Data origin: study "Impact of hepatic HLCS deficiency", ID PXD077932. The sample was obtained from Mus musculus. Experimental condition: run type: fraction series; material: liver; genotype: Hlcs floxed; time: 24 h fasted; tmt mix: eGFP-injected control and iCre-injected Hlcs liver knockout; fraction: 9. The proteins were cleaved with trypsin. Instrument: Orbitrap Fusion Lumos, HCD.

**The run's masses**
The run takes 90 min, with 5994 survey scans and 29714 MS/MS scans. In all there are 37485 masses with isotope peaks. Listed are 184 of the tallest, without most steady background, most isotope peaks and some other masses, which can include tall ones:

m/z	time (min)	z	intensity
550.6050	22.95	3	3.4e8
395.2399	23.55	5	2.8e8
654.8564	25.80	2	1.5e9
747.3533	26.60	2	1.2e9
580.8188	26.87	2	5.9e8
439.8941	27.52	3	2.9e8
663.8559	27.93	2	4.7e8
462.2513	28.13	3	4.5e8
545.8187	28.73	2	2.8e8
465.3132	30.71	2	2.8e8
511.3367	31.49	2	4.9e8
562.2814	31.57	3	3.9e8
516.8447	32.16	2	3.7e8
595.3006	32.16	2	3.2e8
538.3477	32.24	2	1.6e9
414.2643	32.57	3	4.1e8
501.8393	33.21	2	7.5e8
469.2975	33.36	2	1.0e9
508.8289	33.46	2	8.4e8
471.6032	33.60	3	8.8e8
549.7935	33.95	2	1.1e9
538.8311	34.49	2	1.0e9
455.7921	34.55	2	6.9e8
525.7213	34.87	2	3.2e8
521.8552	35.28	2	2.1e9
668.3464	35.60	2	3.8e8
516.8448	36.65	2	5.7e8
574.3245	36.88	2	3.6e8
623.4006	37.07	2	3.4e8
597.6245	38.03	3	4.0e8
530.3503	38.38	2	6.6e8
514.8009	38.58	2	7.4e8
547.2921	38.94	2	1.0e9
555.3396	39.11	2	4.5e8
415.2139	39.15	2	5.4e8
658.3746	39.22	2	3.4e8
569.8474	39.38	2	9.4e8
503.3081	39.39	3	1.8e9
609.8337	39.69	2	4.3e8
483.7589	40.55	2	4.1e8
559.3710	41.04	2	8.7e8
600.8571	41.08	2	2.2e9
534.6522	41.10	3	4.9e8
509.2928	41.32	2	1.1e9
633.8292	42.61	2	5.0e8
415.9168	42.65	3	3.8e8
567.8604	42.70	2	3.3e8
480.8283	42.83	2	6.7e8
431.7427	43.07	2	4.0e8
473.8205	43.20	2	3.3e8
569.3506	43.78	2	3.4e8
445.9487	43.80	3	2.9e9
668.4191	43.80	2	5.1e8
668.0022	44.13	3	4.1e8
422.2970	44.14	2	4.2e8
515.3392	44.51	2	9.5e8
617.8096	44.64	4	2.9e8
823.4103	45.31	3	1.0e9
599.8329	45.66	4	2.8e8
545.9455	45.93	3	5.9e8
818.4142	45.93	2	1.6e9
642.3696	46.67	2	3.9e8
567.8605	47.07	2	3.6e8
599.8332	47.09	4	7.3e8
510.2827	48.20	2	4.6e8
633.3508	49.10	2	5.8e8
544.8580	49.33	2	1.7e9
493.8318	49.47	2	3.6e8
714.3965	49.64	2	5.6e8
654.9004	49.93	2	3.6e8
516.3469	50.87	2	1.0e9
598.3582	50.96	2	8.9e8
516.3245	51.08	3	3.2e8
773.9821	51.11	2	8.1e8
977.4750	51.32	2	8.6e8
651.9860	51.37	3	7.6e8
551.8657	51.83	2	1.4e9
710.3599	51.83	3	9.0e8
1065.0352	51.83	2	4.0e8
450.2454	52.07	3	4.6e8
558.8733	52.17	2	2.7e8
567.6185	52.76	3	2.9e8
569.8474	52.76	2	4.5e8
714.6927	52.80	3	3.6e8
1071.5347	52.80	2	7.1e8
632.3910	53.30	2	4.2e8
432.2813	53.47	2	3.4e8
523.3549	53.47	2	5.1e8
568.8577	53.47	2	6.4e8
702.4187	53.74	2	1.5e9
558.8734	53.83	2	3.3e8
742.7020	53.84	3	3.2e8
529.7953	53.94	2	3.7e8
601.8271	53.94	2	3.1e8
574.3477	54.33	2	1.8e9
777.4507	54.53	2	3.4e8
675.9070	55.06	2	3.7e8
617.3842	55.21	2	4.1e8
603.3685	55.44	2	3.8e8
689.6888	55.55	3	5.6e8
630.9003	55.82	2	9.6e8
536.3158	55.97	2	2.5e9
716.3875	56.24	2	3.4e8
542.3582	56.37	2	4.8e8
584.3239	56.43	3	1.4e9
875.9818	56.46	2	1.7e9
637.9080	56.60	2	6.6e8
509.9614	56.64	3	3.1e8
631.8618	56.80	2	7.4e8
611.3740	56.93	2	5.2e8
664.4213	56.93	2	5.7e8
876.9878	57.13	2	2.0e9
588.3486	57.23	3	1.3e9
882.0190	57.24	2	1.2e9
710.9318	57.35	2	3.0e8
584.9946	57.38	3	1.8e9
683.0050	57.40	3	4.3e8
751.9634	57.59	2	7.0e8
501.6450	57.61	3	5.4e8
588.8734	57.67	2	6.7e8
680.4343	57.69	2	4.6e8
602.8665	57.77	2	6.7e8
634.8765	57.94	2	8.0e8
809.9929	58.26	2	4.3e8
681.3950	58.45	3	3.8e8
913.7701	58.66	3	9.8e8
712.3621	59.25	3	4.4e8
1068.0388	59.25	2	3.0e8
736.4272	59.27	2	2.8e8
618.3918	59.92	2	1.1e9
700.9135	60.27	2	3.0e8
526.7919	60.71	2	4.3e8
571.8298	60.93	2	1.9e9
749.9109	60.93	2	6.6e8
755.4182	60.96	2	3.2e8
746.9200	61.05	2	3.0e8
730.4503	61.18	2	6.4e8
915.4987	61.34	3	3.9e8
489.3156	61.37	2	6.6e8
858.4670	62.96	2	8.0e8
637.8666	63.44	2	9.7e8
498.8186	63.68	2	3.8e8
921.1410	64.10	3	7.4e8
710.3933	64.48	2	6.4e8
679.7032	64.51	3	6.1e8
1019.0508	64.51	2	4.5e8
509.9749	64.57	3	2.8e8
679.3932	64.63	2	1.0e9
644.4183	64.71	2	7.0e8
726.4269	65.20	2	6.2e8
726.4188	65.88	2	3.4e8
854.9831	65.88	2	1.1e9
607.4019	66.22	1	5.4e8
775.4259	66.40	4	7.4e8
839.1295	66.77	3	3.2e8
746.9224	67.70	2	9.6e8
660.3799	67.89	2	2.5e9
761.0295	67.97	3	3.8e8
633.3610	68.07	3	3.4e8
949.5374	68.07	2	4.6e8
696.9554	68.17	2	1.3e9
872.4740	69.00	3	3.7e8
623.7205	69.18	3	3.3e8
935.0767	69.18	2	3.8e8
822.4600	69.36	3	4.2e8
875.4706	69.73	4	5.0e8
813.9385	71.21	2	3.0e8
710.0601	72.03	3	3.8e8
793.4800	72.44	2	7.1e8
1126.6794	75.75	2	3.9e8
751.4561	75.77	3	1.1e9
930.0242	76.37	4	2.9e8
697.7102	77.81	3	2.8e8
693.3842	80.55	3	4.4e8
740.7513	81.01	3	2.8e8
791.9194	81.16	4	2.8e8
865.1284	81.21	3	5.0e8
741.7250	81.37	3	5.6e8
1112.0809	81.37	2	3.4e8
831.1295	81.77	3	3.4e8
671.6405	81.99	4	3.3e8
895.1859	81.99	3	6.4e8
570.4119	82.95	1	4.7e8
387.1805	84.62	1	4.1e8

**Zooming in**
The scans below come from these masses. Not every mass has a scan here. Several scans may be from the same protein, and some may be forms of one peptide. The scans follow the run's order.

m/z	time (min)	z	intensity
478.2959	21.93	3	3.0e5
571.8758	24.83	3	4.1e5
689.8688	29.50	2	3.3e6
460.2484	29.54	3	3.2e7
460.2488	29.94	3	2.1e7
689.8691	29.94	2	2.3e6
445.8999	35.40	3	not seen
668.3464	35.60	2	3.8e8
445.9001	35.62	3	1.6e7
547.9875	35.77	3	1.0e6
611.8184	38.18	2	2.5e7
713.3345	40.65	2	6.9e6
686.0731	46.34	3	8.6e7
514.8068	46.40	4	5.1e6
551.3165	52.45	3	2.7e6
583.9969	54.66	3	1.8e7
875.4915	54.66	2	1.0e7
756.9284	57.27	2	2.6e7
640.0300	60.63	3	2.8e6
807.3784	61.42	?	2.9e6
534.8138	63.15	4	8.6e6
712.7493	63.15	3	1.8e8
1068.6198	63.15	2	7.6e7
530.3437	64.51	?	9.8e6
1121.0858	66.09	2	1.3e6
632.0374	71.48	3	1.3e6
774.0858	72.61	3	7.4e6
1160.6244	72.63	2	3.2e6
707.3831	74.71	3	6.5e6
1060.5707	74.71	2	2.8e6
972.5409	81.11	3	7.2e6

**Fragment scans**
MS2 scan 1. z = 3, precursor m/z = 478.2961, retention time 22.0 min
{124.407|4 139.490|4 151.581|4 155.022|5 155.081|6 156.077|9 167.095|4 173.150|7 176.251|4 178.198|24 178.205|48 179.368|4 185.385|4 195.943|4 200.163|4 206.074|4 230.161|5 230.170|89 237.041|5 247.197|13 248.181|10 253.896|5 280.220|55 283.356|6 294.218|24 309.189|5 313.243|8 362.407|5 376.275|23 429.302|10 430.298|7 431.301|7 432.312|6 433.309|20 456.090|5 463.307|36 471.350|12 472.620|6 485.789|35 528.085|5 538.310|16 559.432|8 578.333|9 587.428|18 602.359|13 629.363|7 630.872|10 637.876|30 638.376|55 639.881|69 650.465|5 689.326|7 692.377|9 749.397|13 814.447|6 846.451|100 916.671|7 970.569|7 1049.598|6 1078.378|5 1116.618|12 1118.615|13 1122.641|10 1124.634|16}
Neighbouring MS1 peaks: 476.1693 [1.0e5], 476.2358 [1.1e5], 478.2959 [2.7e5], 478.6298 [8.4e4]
Proposed sequence: (+229.16)-K(+229.16)PGNDSK(+229.16) (very high)
Identified fragments: y_1 (376.275), y_2 (463.307), y_3 (578.333), y_4 (692.377), y_5 (749.397), y_6 (846.451), b_1 (587.428), b_1(2+) (294.218), b_5 (970.569), b_5(2+) (485.789), a_1 (559.432), p-NH3(3+) (472.620), intact tag (230.170)

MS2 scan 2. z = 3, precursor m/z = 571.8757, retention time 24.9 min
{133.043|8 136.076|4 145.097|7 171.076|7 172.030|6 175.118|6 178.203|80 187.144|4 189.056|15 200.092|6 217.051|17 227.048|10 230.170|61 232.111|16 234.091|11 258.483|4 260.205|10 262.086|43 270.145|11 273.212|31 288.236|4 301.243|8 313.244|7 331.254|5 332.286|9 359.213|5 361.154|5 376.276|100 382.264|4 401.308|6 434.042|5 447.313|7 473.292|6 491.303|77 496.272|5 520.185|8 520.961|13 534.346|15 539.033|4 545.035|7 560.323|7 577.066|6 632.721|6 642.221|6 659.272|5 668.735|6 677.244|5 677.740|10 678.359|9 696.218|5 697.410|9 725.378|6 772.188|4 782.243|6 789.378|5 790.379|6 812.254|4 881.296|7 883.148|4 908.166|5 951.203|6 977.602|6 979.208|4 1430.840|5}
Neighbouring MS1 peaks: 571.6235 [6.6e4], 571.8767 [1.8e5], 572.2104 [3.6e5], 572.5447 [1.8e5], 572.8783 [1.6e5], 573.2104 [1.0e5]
Proposed sequence: no reliable match

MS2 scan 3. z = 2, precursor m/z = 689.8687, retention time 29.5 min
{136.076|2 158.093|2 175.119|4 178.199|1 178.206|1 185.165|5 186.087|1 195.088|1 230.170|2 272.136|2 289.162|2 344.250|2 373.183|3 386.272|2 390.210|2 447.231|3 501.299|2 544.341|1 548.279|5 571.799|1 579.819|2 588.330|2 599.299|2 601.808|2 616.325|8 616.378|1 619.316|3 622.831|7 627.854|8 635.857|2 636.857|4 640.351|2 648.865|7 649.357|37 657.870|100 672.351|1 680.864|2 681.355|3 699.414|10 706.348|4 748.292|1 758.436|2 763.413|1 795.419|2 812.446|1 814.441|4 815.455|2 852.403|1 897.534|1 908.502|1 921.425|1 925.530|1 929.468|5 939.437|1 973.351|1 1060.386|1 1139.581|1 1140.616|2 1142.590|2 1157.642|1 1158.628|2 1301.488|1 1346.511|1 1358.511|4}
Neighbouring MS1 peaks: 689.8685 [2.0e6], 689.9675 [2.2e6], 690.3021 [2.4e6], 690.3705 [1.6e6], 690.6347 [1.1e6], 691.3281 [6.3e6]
Proposed sequence: (+229.16)-RDDM(+15.99)LITGGR (high)
Identified fragments: y_1 (175.119), y_3 (289.162), y_4 (390.210), y_6 (616.378), y_7 (763.413), b_1 (386.272), b_2 (501.299), b_3 (616.325), y_1-NH3 (158.093), y_3-NH3 (272.136), y_4-NH3 (373.183), y_7-CH4SO (699.414), y_8-CH4SO (814.441), y_9-CH4SO (929.468), b_3-NH3 (599.299), b_5-CH4SO (812.446), b_6-CH4SO (925.530), b_9-CH4SO (1140.616), a_3 (588.330), p-CH4SO(2+) (657.870), p-H2O(2+) (680.864), p-NH3(2+) (681.355), intact tag (230.170)

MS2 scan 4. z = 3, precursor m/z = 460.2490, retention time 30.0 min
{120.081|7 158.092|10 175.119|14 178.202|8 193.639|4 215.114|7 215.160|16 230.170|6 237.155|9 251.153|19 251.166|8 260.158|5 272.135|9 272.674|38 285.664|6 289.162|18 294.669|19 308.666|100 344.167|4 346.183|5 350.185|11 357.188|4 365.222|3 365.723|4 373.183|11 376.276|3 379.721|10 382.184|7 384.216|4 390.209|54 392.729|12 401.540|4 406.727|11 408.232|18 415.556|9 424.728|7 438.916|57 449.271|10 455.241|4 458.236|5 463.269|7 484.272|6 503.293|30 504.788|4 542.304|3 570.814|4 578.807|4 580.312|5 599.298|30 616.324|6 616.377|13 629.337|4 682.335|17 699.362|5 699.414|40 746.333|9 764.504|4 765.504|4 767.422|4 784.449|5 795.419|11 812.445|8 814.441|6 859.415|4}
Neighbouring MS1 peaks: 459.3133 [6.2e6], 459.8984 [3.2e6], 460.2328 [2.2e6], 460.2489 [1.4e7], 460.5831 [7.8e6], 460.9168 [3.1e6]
The same neutral mass as scan 3, at another charge and at about the same time. The peaks in common include scan 3's b_3, y_1, y_3, y_4 and y_6.
Proposed sequence: (+229.16)-RDDM(+15.99)LITGGR (very high)
Identified fragments: y_1 (175.119), y_3 (289.162), y_4 (390.209), y_5 (503.293), y_6 (616.377), b_1(2+) (193.639), b_2(2+) (251.153), b_3 (616.324), b_3(2+) (308.666), b_4(2+) (382.184), y_1-NH3 (158.092), y_2-NH3 (215.114), y_3-NH3 (272.135), y_4-NH3 (373.183), y_7-CH4SO (699.414), y_8-CH4SO (814.441), b_2-NH3 (484.272), b_3-NH3 (599.298), b_4-CH4SO (699.362), b_4-NH3 (746.333), b_5-CH4SO (812.445), b_5-NH3 (859.415), p-CH4SO(3+) (438.916), intact tag (230.170)

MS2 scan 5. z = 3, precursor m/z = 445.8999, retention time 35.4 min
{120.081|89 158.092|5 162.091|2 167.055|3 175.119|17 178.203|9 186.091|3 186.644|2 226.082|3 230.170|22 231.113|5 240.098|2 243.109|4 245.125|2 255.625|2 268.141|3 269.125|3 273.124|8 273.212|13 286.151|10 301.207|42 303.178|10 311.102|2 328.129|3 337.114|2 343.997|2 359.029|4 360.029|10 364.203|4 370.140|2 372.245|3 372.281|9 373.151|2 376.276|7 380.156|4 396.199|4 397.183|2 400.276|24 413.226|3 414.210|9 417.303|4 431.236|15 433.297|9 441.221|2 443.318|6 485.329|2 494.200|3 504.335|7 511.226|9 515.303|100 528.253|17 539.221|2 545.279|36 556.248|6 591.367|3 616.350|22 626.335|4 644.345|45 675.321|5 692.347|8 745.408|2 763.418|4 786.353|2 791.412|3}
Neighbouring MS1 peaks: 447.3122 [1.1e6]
Proposed sequence: (+229.16)-AVDEFNQQR (very high)
Identified fragments: y_1 (175.119), y_2 (303.178), y_3 (431.236), y_4 (545.279), y_5 (692.347), b_1 (301.207), b_2 (400.276), b_3 (515.303), b_4 (644.345), b_5 (791.412), y_1-NH3 (158.092), y_2-NH3 (286.151), y_3-H2O (413.226), y_3-NH3 (414.210), y_4-NH3 (528.253), y_5-NH3 (675.321), b_4-H2O (626.335), a_1 (273.212), a_2 (372.281), a_4 (616.350), a_5 (763.418), NQ internal (243.109), immonium F (120.081), intact tag (230.170)

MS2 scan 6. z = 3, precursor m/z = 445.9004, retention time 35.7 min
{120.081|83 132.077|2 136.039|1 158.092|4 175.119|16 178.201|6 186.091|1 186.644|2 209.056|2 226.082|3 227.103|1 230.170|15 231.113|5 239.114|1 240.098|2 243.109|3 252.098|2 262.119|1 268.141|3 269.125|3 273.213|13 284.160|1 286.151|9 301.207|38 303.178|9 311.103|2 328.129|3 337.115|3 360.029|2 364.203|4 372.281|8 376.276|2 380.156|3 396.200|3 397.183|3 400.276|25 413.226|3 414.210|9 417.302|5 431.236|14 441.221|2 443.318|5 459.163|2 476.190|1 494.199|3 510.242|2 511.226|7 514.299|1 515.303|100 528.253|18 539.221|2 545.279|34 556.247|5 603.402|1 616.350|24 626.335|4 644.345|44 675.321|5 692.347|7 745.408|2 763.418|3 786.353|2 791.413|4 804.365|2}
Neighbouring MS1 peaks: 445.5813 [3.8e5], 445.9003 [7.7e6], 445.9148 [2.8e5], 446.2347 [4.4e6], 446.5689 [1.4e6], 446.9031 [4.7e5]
Same precursor as scan 5 and at about the same time. Recurring here: scan 5's b_3, b_4, b_5, y_1, y_2, y_3, y_4 and y_5.
Proposed sequence: (+229.16)-AVDEFNQQR (very high)
Identified fragments: y_1 (175.119), y_2 (303.178), y_3 (431.236), y_4 (545.279), y_5 (692.347), b_1 (301.207), b_2 (400.276), b_3 (515.303), b_4 (644.345), b_5 (791.413), y_1-NH3 (158.092), y_2-NH3 (286.151), y_3-H2O (413.226), y_3-NH3 (414.210), y_4-NH3 (528.253), y_5-NH3 (675.321), y_6-NH3 (804.365), b_4-H2O (626.335), a_1 (273.213), a_2 (372.281), a_4 (616.350), a_5 (763.418), NQ internal (243.109), FN internal (262.119), immonium F (120.081), intact tag (230.170)

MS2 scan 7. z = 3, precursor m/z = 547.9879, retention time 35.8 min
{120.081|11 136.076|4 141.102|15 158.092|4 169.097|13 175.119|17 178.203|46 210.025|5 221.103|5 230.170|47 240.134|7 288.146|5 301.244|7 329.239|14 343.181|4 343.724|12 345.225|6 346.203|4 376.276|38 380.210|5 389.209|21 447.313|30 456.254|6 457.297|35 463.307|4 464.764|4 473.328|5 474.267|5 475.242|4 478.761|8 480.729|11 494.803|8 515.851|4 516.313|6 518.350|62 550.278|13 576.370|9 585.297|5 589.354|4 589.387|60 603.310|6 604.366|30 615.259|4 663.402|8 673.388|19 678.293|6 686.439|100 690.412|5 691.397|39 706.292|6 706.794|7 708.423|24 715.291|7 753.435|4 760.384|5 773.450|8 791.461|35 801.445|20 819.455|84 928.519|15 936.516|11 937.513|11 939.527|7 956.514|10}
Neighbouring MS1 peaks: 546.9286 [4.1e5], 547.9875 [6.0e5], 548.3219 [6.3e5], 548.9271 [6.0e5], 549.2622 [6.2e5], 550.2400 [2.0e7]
Proposed sequence: (+229.16)-VQFSQHPAAAK(+229.16) (very high)
Identified fragments: y_1 (376.276), y_2 (447.313), y_3 (518.350), y_4 (589.387), y_5 (686.439), y_5(2+) (343.724), b_1 (329.239), b_2 (457.297), b_3 (604.366), b_4 (691.397), b_5 (819.455), b_6 (956.514), b_6(2+) (478.761), b_4-H2O (673.388), b_5-H2O (801.445), a_1 (301.244), a_3 (576.370), a_4 (663.402), a_5 (791.461), a_6 (928.519), PA-CO internal (141.102), PA internal (169.097), PAA internal (240.134), immonium F (120.081), intact tag (230.170)

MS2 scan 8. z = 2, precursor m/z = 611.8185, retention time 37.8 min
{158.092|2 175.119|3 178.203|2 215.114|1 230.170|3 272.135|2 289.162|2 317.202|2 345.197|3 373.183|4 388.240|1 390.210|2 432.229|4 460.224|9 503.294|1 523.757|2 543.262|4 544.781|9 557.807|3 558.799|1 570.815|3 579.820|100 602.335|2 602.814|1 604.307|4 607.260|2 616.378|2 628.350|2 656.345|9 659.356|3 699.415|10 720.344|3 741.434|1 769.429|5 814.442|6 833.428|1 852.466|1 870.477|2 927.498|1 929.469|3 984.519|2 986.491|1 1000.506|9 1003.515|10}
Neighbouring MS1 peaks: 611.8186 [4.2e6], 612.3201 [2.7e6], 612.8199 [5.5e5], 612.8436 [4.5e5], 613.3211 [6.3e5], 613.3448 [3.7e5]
Against scan 3, this peptide measures about 156.10 Da lighter. Shared peaks include scan 3's y_1, y_3, y_4 and y_6. Shifted by that mass: scan 3's b_2 to 345.197 (b_1 here), b_3 to 460.224 (b_2 here).
Proposed sequence: (+229.16)-DDM(+15.99)LITGGR (very high)
Identified fragments: y_1 (175.119), y_3 (289.162), y_4 (390.210), y_5 (503.294), y_6 (616.378), b_1 (345.197), b_2 (460.224), b_3 (607.260), b_4 (720.344), b_5 (833.428), y_1-NH3 (158.092), y_2-NH3 (215.114), y_3-NH3 (272.135), y_4-NH3 (373.183), y_7-CH4SO (699.415), y_8-CH4SO (814.442), b_3-CH4SO (543.262), b_4-CH4SO (656.345), b_5-CH4SO (769.429), b_6-CH4SO (870.477), b_7-CH4SO (927.498), b_8-CH4SO (984.519), a_1 (317.202), a_2 (432.229), p-CH4SO(2+) (579.820), p-H2O(2+) (602.814), intact tag (230.170)

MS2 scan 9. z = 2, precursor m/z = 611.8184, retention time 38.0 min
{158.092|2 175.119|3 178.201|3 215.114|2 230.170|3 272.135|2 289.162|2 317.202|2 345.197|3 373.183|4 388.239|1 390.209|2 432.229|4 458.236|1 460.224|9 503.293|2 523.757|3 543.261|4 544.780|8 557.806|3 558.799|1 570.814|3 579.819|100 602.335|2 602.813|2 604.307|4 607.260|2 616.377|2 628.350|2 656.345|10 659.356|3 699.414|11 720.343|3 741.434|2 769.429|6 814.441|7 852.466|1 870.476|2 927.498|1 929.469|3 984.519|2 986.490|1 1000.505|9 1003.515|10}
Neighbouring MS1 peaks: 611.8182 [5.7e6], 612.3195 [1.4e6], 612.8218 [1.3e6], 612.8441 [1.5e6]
The same precursor as scan 8 and at about the same time. The peaks in common include that scan's b_2, b_3, b_4, y_1, y_3, y_4, y_5 and y_6.
Proposed sequence: (+229.16)-DDM(+15.99)LITGGR (very high)
Identified fragments: y_1 (175.119), y_3 (289.162), y_4 (390.209), y_5 (503.293), y_6 (616.377), b_1 (345.197), b_2 (460.224), b_3 (607.260), b_4 (720.343), y_1-NH3 (158.092), y_2-NH3 (215.114), y_3-NH3 (272.135), y_4-NH3 (373.183), y_7-CH4SO (699.414), y_8-CH4SO (814.441), b_3-CH4SO (543.261), b_4-CH4SO (656.345), b_5-CH4SO (769.429), b_6-CH4SO (870.476), b_7-CH4SO (927.498), b_8-CH4SO (984.519), a_1 (317.202), a_2 (432.229), p-CH4SO(2+) (579.819), p-H2O(2+) (602.813), intact tag (230.170)

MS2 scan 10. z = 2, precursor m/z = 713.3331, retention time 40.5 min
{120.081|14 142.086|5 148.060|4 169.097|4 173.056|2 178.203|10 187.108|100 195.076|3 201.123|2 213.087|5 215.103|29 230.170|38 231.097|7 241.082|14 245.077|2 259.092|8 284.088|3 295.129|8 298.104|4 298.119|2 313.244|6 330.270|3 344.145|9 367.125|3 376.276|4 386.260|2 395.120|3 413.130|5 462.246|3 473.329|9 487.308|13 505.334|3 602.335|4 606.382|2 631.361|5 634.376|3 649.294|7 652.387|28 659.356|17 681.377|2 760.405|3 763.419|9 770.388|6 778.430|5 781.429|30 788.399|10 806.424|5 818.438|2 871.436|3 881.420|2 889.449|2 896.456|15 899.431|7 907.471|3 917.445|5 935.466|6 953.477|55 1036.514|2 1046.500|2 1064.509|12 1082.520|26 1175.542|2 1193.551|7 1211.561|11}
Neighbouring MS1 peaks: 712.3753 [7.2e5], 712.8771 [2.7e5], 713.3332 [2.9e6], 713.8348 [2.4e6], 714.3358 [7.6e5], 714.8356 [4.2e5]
Proposed sequence: DVEEGDEK(+229.16)FE (very high)
Identified fragments: y_1 (148.060), y_2 (295.129), y_3 (652.387), y_4 (781.429), y_5 (896.456), y_6 (953.477), y_7 (1082.520), y_8 (1211.561), b_2 (215.103), b_3 (344.145), y_3-H2O (634.376), y_4-H2O (763.419), y_6-H2O (935.466), y_7-H2O (1064.509), y_8-H2O (1193.551), a_2 (187.108), GD internal (173.056), EE-CO internal (231.097), EE-H2O internal (241.082), DE internal (245.077), EE internal (259.092), EK(+229.16) internal (487.308), K(+229.16)F internal (505.334), DEK(+229.16) internal (602.335), GDEK(+229.16) internal (659.356), immonium F (120.081), intact tag (230.170)

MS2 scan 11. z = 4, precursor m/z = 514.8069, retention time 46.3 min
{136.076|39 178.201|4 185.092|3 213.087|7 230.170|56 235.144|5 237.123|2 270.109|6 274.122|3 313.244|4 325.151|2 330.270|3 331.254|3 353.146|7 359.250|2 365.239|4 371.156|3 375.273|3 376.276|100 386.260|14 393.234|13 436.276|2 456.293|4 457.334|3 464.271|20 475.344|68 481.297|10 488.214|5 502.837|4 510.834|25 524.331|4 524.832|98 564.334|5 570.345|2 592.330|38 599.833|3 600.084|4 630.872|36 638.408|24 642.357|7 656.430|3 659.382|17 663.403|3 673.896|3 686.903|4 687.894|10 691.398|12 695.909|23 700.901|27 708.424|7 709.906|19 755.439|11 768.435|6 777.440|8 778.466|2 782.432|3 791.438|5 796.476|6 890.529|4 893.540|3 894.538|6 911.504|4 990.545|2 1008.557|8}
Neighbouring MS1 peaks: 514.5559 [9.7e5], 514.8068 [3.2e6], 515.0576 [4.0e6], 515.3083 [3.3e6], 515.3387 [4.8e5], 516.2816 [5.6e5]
Proposed sequence: (+229.16)-YAQVK(+229.16)PDGTYVK(+229.16) (very high)
Identified fragments: y_1 (376.276), y_2 (475.344), y_3 (638.408), y_5 (796.476), y_6 (911.504), y_7 (1008.557), b_1 (393.234), b_2 (464.271), b_3 (592.330), b_4 (691.398), b_5(2+) (524.832), b_7(2+) (630.872), b_8(2+) (659.382), b_9(2+) (709.906), b_10(2+) (791.438), y_1-NH3 (359.250), y_2-H2O (457.334), y_5-H2O (778.466), y_7-H2O (990.545), b_9-H2O(2+) (700.901), b_10-H2O(2+) (782.432), a_1 (365.239), a_2 (436.276), a_3 (564.334), a_4 (663.403), PD-CO internal (185.092), PD internal (213.087), PDG internal (270.109), PDGT internal (371.156), K(+229.16)PD internal (570.345), AQVK(+229.16) internal (656.430), immonium Y (136.076), intact tag (230.170)

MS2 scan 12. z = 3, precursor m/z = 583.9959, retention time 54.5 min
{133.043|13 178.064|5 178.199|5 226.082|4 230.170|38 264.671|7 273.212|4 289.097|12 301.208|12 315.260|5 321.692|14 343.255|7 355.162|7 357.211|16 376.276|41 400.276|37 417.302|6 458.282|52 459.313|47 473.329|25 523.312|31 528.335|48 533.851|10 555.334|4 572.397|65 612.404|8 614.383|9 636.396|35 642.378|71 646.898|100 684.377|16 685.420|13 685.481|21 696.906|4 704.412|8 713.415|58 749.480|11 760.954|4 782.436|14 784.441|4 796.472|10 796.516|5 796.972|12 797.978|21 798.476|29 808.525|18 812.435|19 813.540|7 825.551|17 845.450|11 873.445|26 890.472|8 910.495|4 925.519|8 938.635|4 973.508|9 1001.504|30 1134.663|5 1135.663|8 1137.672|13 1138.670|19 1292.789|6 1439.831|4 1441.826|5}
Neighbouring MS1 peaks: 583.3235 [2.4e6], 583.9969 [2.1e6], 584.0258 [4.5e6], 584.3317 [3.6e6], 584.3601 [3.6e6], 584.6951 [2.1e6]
Proposed sequence: (+229.16)-AVQNAC(+57.02)QILM(+15.99)K(+229.16) (very high)
Identified fragments: y_1 (376.276), y_2 (523.312), y_3 (636.396), y_4 (749.480), b_1 (301.208), b_2 (400.276), b_3 (528.335), b_4 (642.378), b_5 (713.415), b_6 (873.445), b_7 (1001.504), y_2-CH4SO (459.313), y_3-CH4SO (572.397), y_4-CH4SO (685.481), y_5-CH4SO (813.540), a_1 (273.212), a_4 (614.383), a_5 (685.420), a_6 (845.450), a_7 (973.508), immonium C(cam) (133.043), intact tag (230.170)
Probably mixed in: (+229.16)-LDPEQLPVRPK(+229.16) (3+), giving b_2 (458.282), y_2 (473.329), b_3 (555.334), b_4 (684.377), b_5 (812.435), y_5 (825.551), b_6 (925.519), y_6 (938.635), y_9 (1292.789)

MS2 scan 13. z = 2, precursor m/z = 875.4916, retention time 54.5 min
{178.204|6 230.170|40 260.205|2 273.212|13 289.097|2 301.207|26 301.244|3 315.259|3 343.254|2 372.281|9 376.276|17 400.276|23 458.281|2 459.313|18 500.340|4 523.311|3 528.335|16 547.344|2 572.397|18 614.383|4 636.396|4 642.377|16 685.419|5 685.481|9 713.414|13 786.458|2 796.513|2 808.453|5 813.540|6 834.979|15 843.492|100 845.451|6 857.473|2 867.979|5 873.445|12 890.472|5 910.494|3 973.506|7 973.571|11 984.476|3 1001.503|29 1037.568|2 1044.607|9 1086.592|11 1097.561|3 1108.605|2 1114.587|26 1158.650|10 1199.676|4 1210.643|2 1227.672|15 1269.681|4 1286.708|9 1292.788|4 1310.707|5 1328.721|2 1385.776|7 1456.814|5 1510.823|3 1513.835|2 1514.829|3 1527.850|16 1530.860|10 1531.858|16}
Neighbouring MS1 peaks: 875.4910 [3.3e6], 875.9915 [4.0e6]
Same neutral mass as scan 12, at another charge and at about the same time. The peaks in common include that scan's b_3, b_4, b_5, b_6, b_7, y_1, y_2 and y_3.
Proposed sequence: (+229.16)-AVQNAC(+57.02)QILM(+15.99)K(+229.16) (very high)
Identified fragments: y_1 (376.276), y_2 (523.311), y_3 (636.396), y_6 (1037.568), y_7 (1108.605), b_1 (301.207), b_2 (400.276), b_3 (528.335), b_4 (642.377), b_5 (713.414), b_6 (873.445), b_7 (1001.503), b_8 (1114.587), b_9 (1227.672), y_2-CH4SO (459.313), y_3-CH4SO (572.397), y_4-CH4SO (685.481), y_5-CH4SO (813.540), y_6-CH4SO (973.571), y_7-CH4SO (1044.607), y_8-CH4SO (1158.650), y_9-CH4SO (1286.708), y_10-CH4SO (1385.776), b_7-NH3 (984.476), b_8-NH3 (1097.561), b_9-NH3 (1210.643), b_10-CH4SO (1310.707), a_1 (273.212), a_2 (372.281), a_3 (500.340), a_4 (614.383), a_5 (685.419), a_6 (845.451), a_7 (973.506), a_8 (1086.592), a_9 (1199.676), p-CH4SO(2+) (843.492), intact tag (230.170)

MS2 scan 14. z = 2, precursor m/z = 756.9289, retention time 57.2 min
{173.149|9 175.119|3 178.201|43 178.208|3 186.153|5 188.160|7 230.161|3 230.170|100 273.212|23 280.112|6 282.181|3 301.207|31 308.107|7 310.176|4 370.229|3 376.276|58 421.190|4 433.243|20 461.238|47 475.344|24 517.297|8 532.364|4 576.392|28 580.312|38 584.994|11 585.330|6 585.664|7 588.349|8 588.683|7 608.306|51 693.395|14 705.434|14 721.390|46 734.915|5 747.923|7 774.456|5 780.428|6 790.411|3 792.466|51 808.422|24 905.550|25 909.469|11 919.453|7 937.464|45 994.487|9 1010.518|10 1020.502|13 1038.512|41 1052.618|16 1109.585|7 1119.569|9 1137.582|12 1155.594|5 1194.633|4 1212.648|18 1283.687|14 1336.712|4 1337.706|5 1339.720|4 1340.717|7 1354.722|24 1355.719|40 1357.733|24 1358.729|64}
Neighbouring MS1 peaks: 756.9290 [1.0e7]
Proposed sequence: (+229.16)-AC(+57.02)FLSETVK(+229.16) (very high)
Identified fragments: y_1 (376.276), y_2 (475.344), y_3 (576.392), y_4 (705.434), y_5 (792.466), y_6 (905.550), y_7 (1052.618), y_8 (1212.648), b_1 (301.207), b_2 (461.238), b_3 (608.306), b_4 (721.390), b_5 (808.422), b_6 (937.464), b_7 (1038.512), b_8 (1137.582), y_5-H2O (774.456), y_8-H2O (1194.633), b_5-H2O (790.411), b_6-H2O (919.453), b_7-H2O (1020.502), b_8-H2O (1119.569), a_1 (273.212), a_2 (433.243), a_3 (580.312), a_4 (693.395), a_5 (780.428), a_6 (909.469), a_7 (1010.518), a_8 (1109.585), p-H2O(2+) (747.923), C(+57.02)F-CO internal (280.112), C(+57.02)F internal (308.107), C(+57.02)FL internal (421.190), intact tag (230.170)

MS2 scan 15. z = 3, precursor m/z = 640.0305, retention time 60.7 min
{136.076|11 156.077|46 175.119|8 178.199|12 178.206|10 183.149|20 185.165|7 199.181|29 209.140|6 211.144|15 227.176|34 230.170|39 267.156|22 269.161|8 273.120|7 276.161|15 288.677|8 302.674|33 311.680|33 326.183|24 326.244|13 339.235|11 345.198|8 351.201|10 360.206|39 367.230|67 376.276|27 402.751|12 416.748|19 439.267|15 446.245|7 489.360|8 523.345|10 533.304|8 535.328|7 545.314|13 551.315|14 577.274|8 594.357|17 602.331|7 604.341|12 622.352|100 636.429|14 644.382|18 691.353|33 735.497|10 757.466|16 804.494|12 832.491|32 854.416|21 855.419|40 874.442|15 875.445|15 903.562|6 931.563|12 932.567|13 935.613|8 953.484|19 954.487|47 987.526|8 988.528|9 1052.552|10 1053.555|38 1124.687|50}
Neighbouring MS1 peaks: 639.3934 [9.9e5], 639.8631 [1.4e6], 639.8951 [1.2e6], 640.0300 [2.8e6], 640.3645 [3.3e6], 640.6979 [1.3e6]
Proposed sequence: (+229.16)-HPSAPLVIGNTYLGLH (very high)
Identified fragments: y_1 (156.077), y_2 (269.161), y_3 (326.183), y_4 (439.267), y_5 (602.331), y_8 (874.442), y_9 (987.526), b_1 (367.230), b_3 (551.315), b_3(2+) (276.161), b_4 (622.352), b_4(2+) (311.680), b_5(2+) (360.206), b_6 (832.491), b_6(2+) (416.748), b_7 (931.563), b_3-H2O (533.304), b_3-H2O(2+) (267.156), b_4-H2O (604.341), b_4-H2O(2+) (302.674), b_5-H2O(2+) (351.201), a_1 (339.235), a_4 (594.357), a_6 (804.494), a_7 (903.562), PL-CO internal (183.149), PL internal (211.144), GNT internal (273.120), LVI internal (326.244), immonium Y (136.076), intact tag (230.170), y_8 iso1 (875.445), b_7 iso1 (932.567), y_9 iso1 (988.528)

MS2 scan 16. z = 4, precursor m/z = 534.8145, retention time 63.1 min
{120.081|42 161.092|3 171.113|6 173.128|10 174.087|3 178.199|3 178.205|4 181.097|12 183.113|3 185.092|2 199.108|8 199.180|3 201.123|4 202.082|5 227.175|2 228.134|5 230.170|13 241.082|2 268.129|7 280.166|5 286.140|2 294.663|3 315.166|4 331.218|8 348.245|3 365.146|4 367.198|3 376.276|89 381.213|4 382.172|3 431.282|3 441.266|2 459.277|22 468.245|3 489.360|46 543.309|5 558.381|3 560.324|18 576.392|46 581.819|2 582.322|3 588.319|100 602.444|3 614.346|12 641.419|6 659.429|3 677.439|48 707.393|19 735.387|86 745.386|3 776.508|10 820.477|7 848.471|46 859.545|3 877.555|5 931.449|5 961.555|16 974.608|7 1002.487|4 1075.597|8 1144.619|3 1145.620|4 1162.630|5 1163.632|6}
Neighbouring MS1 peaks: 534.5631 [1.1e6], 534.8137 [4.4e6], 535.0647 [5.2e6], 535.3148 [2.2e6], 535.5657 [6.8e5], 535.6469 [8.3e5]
Proposed sequence: (+229.16)-TQEFILNSPTVTSIK(+229.16) (very high)
Identified fragments: y_1 (376.276), y_2 (489.360), y_3 (576.392), y_4 (677.439), y_5 (776.508), y_6 (877.555), y_7 (974.608), b_1 (331.218), b_2 (459.277), b_3 (588.319), b_4 (735.387), b_5 (848.471), b_6 (961.555), b_7 (1075.597), b_8 (1162.630), y_3-H2O (558.381), y_4-H2O (659.429), y_6-H2O (859.545), b_2-H2O (441.266), b_8-H2O (1144.619), a_2 (431.282), a_3 (560.324), a_4 (707.393), a_5 (820.477), PT-CO internal (171.113), TV-CO internal (173.128), NS-CO internal (174.087), PT-H2O internal (181.097), TV-H2O internal (183.113), SP internal (185.092), PT internal (199.108), IL-CO internal (199.180), TV internal (201.123), NS internal (202.082), IL internal (227.175), LN internal (228.134), SPT-H2O internal (268.129), SPT internal (286.140), LNS internal (315.166), immonium F (120.081), intact tag (230.170), b_8-H2O iso1 (1145.620), b_8 iso1 (1163.632)

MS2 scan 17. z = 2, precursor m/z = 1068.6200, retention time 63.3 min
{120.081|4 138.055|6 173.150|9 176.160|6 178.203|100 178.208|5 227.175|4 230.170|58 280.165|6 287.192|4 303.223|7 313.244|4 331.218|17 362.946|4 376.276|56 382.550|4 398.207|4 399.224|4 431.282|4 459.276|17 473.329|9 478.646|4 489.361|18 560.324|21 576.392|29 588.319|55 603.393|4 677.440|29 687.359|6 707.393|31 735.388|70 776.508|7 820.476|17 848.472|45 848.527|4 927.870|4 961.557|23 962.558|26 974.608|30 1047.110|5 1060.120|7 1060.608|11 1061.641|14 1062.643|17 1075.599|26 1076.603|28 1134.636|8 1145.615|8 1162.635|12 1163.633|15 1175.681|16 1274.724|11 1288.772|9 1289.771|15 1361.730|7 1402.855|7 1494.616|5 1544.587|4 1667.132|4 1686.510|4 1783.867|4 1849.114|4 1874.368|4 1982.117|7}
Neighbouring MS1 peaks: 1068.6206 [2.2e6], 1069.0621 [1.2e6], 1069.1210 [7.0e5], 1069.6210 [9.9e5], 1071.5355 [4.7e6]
Same neutral mass as scan 16, in a different charge state and at about the same time. Shared peaks include scan 16's b_7, b_8, y_1, y_2, y_3, y_4, y_5 and y_7.
Proposed sequence: (+229.16)-TQEFILNSPTVTSIK(+229.16) (very high)
Identified fragments: y_1 (376.276), y_2 (489.361), y_3 (576.392), y_4 (677.440), y_5 (776.508), y_7 (974.608), y_8 (1061.641), y_9 (1175.681), y_10 (1288.772), b_1 (331.218), b_2 (459.276), b_3 (588.319), b_4 (735.388), b_5 (848.472), b_6 (961.557), b_7 (1075.599), b_8 (1162.635), b_8-NH3 (1145.615), a_1 (303.223), a_2 (431.282), a_3 (560.324), a_4 (707.393), a_5 (820.476), a_8 (1134.636), IL internal (227.175), PTVT internal (399.224), immonium F (120.081), intact tag (230.170), b_6 iso1 (962.558), y_8 iso1 (1062.643), b_7 iso1 (1076.603), b_8 iso1 (1163.633)

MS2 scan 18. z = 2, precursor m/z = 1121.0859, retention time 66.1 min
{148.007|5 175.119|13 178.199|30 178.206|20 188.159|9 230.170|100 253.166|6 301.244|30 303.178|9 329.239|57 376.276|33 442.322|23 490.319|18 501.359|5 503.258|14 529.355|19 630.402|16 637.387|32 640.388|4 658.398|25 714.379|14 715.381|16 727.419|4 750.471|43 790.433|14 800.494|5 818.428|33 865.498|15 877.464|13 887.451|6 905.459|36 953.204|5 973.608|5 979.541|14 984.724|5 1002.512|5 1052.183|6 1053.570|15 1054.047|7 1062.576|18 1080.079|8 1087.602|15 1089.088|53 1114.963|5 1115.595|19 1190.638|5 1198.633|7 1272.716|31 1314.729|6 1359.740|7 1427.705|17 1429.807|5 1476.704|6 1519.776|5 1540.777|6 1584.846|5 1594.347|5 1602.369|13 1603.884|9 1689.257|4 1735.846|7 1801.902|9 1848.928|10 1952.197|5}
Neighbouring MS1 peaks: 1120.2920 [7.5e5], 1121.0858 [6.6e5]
Proposed sequence: (+229.16)-VLSEC(+57.02)SPLM(+15.99)NDIFNK(+229.16) (very high)
Identified fragments: y_1 (376.276), y_2 (490.319), y_3 (637.387), y_4 (750.471), y_5 (865.498), y_6 (979.541), b_1 (329.239), b_2 (442.322), b_3 (529.355), b_4 (658.398), b_5 (818.428), b_6 (905.459), b_7 (1002.512), b_8 (1115.595), y_7-CH4SO (1062.576), y_9-CH4SO (1272.716), y_10-CH4SO (1359.740), y_11-CH4SO (1519.776), y_13-CH4SO (1735.846), y_14-CH4SO (1848.928), b_4-H2O (640.388), b_6-H2O (887.451), b_9-CH4SO (1198.633), b_11-CH4SO (1427.705), b_14-CH4SO (1801.902), a_1 (301.244), a_3 (501.359), a_4 (630.402), a_5 (790.433), a_6 (877.464), a_8 (1087.602), p-CH4SO(2+) (1089.088), intact tag (230.170)

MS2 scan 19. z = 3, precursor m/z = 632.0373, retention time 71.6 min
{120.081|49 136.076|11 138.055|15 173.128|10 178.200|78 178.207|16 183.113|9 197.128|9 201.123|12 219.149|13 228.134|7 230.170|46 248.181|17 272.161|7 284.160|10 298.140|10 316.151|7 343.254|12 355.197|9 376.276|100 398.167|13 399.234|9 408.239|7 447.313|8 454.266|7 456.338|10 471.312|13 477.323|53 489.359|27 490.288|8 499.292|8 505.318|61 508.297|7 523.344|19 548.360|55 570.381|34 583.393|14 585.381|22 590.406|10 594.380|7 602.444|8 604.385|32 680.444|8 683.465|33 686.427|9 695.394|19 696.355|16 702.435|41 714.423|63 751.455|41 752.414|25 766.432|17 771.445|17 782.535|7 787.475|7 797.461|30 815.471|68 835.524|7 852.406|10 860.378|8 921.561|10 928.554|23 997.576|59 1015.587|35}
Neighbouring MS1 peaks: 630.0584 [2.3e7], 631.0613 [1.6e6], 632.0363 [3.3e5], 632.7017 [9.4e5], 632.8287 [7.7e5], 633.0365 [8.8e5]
Proposed sequence: (+229.16)-LIEETISIAM(+15.99)ATK(+229.16) (very high)
Identified fragments: y_1 (376.276), y_2 (477.323), y_3 (548.360), y_4 (695.394), y_5 (766.432), b_1 (343.254), b_2 (456.338), b_3 (585.381), b_4 (714.423), b_5 (815.471), b_6 (928.554), b_7 (1015.587), y_5-CH4SO (702.435), b_5-H2O (797.461), b_7-H2O (997.576), a_4 (686.427), a_5 (787.475), SIA internal (272.161), intact tag (230.170)

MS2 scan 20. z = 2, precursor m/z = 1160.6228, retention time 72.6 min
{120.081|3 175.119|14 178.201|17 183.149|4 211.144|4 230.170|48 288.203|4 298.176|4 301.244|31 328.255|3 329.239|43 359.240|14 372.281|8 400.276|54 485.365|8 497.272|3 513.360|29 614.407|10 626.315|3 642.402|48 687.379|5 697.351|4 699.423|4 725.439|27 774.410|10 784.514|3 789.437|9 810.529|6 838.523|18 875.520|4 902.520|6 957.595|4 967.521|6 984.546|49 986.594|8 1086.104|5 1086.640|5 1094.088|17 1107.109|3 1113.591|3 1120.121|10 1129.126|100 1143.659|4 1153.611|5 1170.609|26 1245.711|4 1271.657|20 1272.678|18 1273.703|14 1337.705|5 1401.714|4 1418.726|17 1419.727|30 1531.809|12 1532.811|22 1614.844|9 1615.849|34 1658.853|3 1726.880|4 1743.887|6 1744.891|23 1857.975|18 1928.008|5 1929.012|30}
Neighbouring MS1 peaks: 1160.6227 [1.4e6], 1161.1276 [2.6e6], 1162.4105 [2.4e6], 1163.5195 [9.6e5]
Proposed sequence: (+229.16)-VALEM(+15.99)LFTGEPISAQEALR (very high)
Identified fragments: y_1 (175.119), y_2 (288.203), y_3 (359.240), y_6 (687.379), y_7 (774.410), y_9 (984.546), y_10 (1113.591), y_11 (1170.609), y_12 (1271.657), y_13 (1418.726), y_14 (1531.809), b_1 (329.239), b_2 (400.276), b_3 (513.360), b_4 (642.402), b_5 (789.437), b_6 (902.520), y_9-NH3 (967.521), y_15-CH4SO (1614.844), y_16-CH4SO (1743.887), y_18-CH4SO (1928.008), b_5-CH4SO (725.439), b_6-CH4SO (838.523), b_8-CH4SO (1086.640), b_9-CH4SO (1143.659), b_13-H2O (1615.849), a_1 (301.244), a_2 (372.281), a_3 (485.365), a_4 (614.407), PI-CO internal (183.149), PI internal (211.144), PIS internal (298.176), PISAQ internal (497.272), PISAQE internal (626.315), immonium F (120.081), intact tag (230.170)

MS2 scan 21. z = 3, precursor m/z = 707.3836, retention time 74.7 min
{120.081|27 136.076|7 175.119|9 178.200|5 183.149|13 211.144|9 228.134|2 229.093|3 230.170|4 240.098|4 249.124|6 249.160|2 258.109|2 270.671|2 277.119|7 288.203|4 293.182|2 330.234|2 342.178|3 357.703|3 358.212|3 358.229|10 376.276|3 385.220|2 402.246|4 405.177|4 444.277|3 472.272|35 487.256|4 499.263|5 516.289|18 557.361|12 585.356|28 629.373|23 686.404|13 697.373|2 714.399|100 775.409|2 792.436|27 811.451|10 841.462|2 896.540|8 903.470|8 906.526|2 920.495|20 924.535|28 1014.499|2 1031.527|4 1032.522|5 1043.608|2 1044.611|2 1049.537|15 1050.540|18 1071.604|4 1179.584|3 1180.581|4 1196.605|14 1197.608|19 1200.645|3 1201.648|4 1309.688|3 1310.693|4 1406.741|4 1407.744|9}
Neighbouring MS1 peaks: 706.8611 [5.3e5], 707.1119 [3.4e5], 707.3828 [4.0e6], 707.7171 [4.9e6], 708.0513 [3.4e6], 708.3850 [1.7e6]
Proposed sequence: (+229.16)-QNLEPLFEQYINNLR (very high)
Identified fragments: y_1 (175.119), y_2 (288.203), y_3 (402.246), y_4 (516.289), y_5 (629.373), y_6 (792.436), y_7 (920.495), y_8 (1049.537), y_9 (1196.605), y_10 (1309.688), y_11 (1406.741), b_1 (358.229), b_2 (472.272), b_3 (585.356), b_4 (714.399), b_5 (811.451), b_6 (924.535), b_7 (1071.604), b_8 (1200.645), y_3-NH3 (385.220), y_4-NH3 (499.263), y_6-NH3 (775.409), y_7-NH3 (903.470), y_8-H2O (1031.527), y_9-NH3 (1179.584), b_4-NH3 (697.373), b_6-H2O (906.526), b_9-H2O (1310.693), a_1 (330.234), a_2 (444.277), a_3 (557.361), a_4 (686.404), a_6 (896.540), a_7 (1043.608), PL-CO internal (183.149), PL internal (211.144), NL internal (228.134), NN internal (229.093), EQ-H2O internal (240.098), FE-CO internal (249.124), EQ internal (258.109), FE internal (277.119), INN internal (342.178), PLF internal (358.212), FEQ internal (405.177), EPLF internal (487.256), immonium F (120.081), immonium Y (136.076), intact tag (230.170), a_7 iso1 (1044.611), y_8 iso1 (1050.540), y_9-NH3 iso1 (1180.581), y_9 iso1 (1197.608), b_8 iso1 (1201.648)

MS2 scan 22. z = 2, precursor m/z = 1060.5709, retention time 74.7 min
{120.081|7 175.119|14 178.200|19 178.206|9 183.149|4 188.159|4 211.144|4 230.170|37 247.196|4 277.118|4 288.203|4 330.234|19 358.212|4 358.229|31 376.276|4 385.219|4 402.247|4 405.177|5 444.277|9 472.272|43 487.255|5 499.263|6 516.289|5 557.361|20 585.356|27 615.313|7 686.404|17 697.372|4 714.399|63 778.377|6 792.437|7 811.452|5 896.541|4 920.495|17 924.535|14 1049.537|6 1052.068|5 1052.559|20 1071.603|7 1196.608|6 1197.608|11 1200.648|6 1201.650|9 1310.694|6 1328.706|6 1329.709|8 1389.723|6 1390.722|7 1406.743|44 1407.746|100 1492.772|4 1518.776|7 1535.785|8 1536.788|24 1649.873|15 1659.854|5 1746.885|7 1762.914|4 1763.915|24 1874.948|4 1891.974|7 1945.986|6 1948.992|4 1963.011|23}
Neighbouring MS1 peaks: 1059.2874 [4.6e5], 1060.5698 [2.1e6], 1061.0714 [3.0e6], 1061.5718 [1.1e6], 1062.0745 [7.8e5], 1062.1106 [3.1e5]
The same neutral mass as scan 21, at another charge and at about the same time. The peaks in common include scan 21's y_2, y_3, y_4, y_6, y_7, y_8, y_9 and y_11.
Proposed sequence: (+229.16)-QNLEPLFEQYINNLR (very high)
Identified fragments: y_1 (175.119), y_2 (288.203), y_3 (402.247), y_4 (516.289), y_6 (792.437), y_7 (920.495), y_8 (1049.537), y_9 (1196.608), y_11 (1406.743), y_12 (1535.785), y_14 (1762.914), b_1 (358.229), b_2 (472.272), b_3 (585.356), b_4 (714.399), b_5 (811.452), b_6 (924.535), b_7 (1071.603), b_8 (1200.648), b_9 (1328.706), y_3-NH3 (385.219), y_4-NH3 (499.263), y_11-NH3 (1389.723), b_4-NH3 (697.372), b_9-H2O (1310.694), a_1 (330.234), a_2 (444.277), a_3 (557.361), a_4 (686.404), a_6 (896.541), PL-CO internal (183.149), PL internal (211.144), FE internal (277.118), PLF internal (358.212), FEQ internal (405.177), EPLF internal (487.255), PLFEQ internal (615.313), PLFEQY internal (778.377), immonium F (120.081), intact tag (230.170), b_8 iso1 (1201.650), b_9 iso1 (1329.709), y_11-NH3 iso1 (1390.722)

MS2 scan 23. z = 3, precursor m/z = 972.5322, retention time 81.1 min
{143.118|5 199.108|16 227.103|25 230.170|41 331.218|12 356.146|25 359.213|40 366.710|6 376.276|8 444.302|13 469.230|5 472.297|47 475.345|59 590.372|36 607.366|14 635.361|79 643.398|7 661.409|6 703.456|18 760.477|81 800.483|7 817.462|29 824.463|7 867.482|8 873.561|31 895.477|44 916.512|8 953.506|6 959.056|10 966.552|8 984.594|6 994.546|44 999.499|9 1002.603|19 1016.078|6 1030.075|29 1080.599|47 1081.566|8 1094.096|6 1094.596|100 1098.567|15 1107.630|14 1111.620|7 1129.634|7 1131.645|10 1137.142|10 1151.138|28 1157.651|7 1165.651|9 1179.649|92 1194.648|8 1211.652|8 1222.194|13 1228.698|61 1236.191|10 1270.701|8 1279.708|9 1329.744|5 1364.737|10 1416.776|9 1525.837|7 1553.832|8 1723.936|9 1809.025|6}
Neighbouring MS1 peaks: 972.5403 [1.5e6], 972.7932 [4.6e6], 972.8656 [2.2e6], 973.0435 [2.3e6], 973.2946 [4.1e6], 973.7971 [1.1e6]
Proposed sequence: (+229.16)-GLDYYTGVIYEAVLLESPAQAGK(+229.16) (low) / (+229.16)-PPPPRAASGAPLRPATVLGTMEMGRR (very low)
Identified fragments, taking the likeliest candidate: y_1 (376.276), y_6 (800.483), y_9 (1129.634), y_16(2+) (959.056), b_7 (999.499), b_8 (1098.567), b_9 (1211.652), intact tag (230.170)

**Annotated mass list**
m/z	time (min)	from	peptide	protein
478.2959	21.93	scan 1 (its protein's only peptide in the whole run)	(+229.16)-K(+229.16)PGNDSK(+229.16)	Kmt2d (rests on one peptide)
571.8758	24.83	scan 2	unknown	-
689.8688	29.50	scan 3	(+229.16)-RDDM(+15.99)LITGGR	Aox3
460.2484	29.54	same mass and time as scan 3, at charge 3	(+229.16)-RDDM(+15.99)LITGGR	Aox3
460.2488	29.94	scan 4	(+229.16)-RDDM(+15.99)LITGGR	Aox3
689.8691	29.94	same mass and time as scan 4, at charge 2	(+229.16)-RDDM(+15.99)LITGGR	Aox3
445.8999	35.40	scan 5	(+229.16)-AVDEFNQQR	Aox3
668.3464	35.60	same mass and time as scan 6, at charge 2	(+229.16)-AVDEFNQQR	Aox3
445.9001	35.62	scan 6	(+229.16)-AVDEFNQQR	Aox3
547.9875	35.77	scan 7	(+229.16)-VQFSQHPAAAK(+229.16)	Ngly1
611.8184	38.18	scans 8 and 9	(+229.16)-DDM(+15.99)LITGGR	Aox3 (or a close relative)
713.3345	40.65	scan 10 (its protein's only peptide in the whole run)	DVEEGDEK(+229.16)FE	Sbds (rests on one peptide)
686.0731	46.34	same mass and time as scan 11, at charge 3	(+229.16)-YAQVK(+229.16)PDGTYVK(+229.16)	Acox1
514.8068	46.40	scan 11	(+229.16)-YAQVK(+229.16)PDGTYVK(+229.16)	Acox1
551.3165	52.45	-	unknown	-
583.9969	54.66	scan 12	(+229.16)-AVQNAC(+57.02)QILM(+15.99)K(+229.16)	Aox3
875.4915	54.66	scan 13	(+229.16)-AVQNAC(+57.02)QILM(+15.99)K(+229.16)	Aox3
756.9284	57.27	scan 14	(+229.16)-AC(+57.02)FLSETVK(+229.16)	L2hgdh
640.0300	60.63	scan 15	(+229.16)-HPSAPLVIGNTYLGLH	Aox3
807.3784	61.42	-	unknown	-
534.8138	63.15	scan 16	(+229.16)-TQEFILNSPTVTSIK(+229.16)	Acox1
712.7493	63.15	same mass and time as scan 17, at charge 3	(+229.16)-TQEFILNSPTVTSIK(+229.16)	Acox1
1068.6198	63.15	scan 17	(+229.16)-TQEFILNSPTVTSIK(+229.16)	Acox1
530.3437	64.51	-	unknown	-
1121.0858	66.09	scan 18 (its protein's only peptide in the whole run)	(+229.16)-VLSEC(+57.02)SPLM(+15.99)NDIFNK(+229.16)	Copb1 (rests on one peptide)
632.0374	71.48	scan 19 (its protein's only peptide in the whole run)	(+229.16)-LIEETISIAM(+15.99)ATK(+229.16)	Gosr1 (rests on one peptide)
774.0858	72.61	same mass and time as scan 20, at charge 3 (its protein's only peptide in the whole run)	(+229.16)-VALEM(+15.99)LFTGEPISAQEALR	Echdc3 (rests on one peptide)
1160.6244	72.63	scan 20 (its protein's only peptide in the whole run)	(+229.16)-VALEM(+15.99)LFTGEPISAQEALR	Echdc3 (rests on one peptide)
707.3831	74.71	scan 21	(+229.16)-QNLEPLFEQYINNLR	KRT6A of Homo sapiens (or a close relative), a contaminant
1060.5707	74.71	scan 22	(+229.16)-QNLEPLFEQYINNLR	KRT6A of Homo sapiens (or a close relative), a contaminant
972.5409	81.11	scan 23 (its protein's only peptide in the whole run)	(+229.16)-GLDYYTGVIYEAVLLESPAQAGK(+229.16) (uncertain)	Hars2, if the peptide is right (rests on one peptide)

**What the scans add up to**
- Scans 3, 4, 5, 6, 8, 9, 12, 13 and 15: 5 peptides of Aldehyde oxidase 3 (Aox3, G3X982). These scans cover residues 259-274, 835-844, 988-996 and 1094-1104 of its 1335 residues. 1 of the peptides could also come from a close relative.
- Scans 11, 16 and 17: 2 peptides of Peroxisomal acyl-coenzyme A oxidase 1 (Acox1, Q9R0H0). These scans cover residues 160-174 and 256-267 of its 661 residues.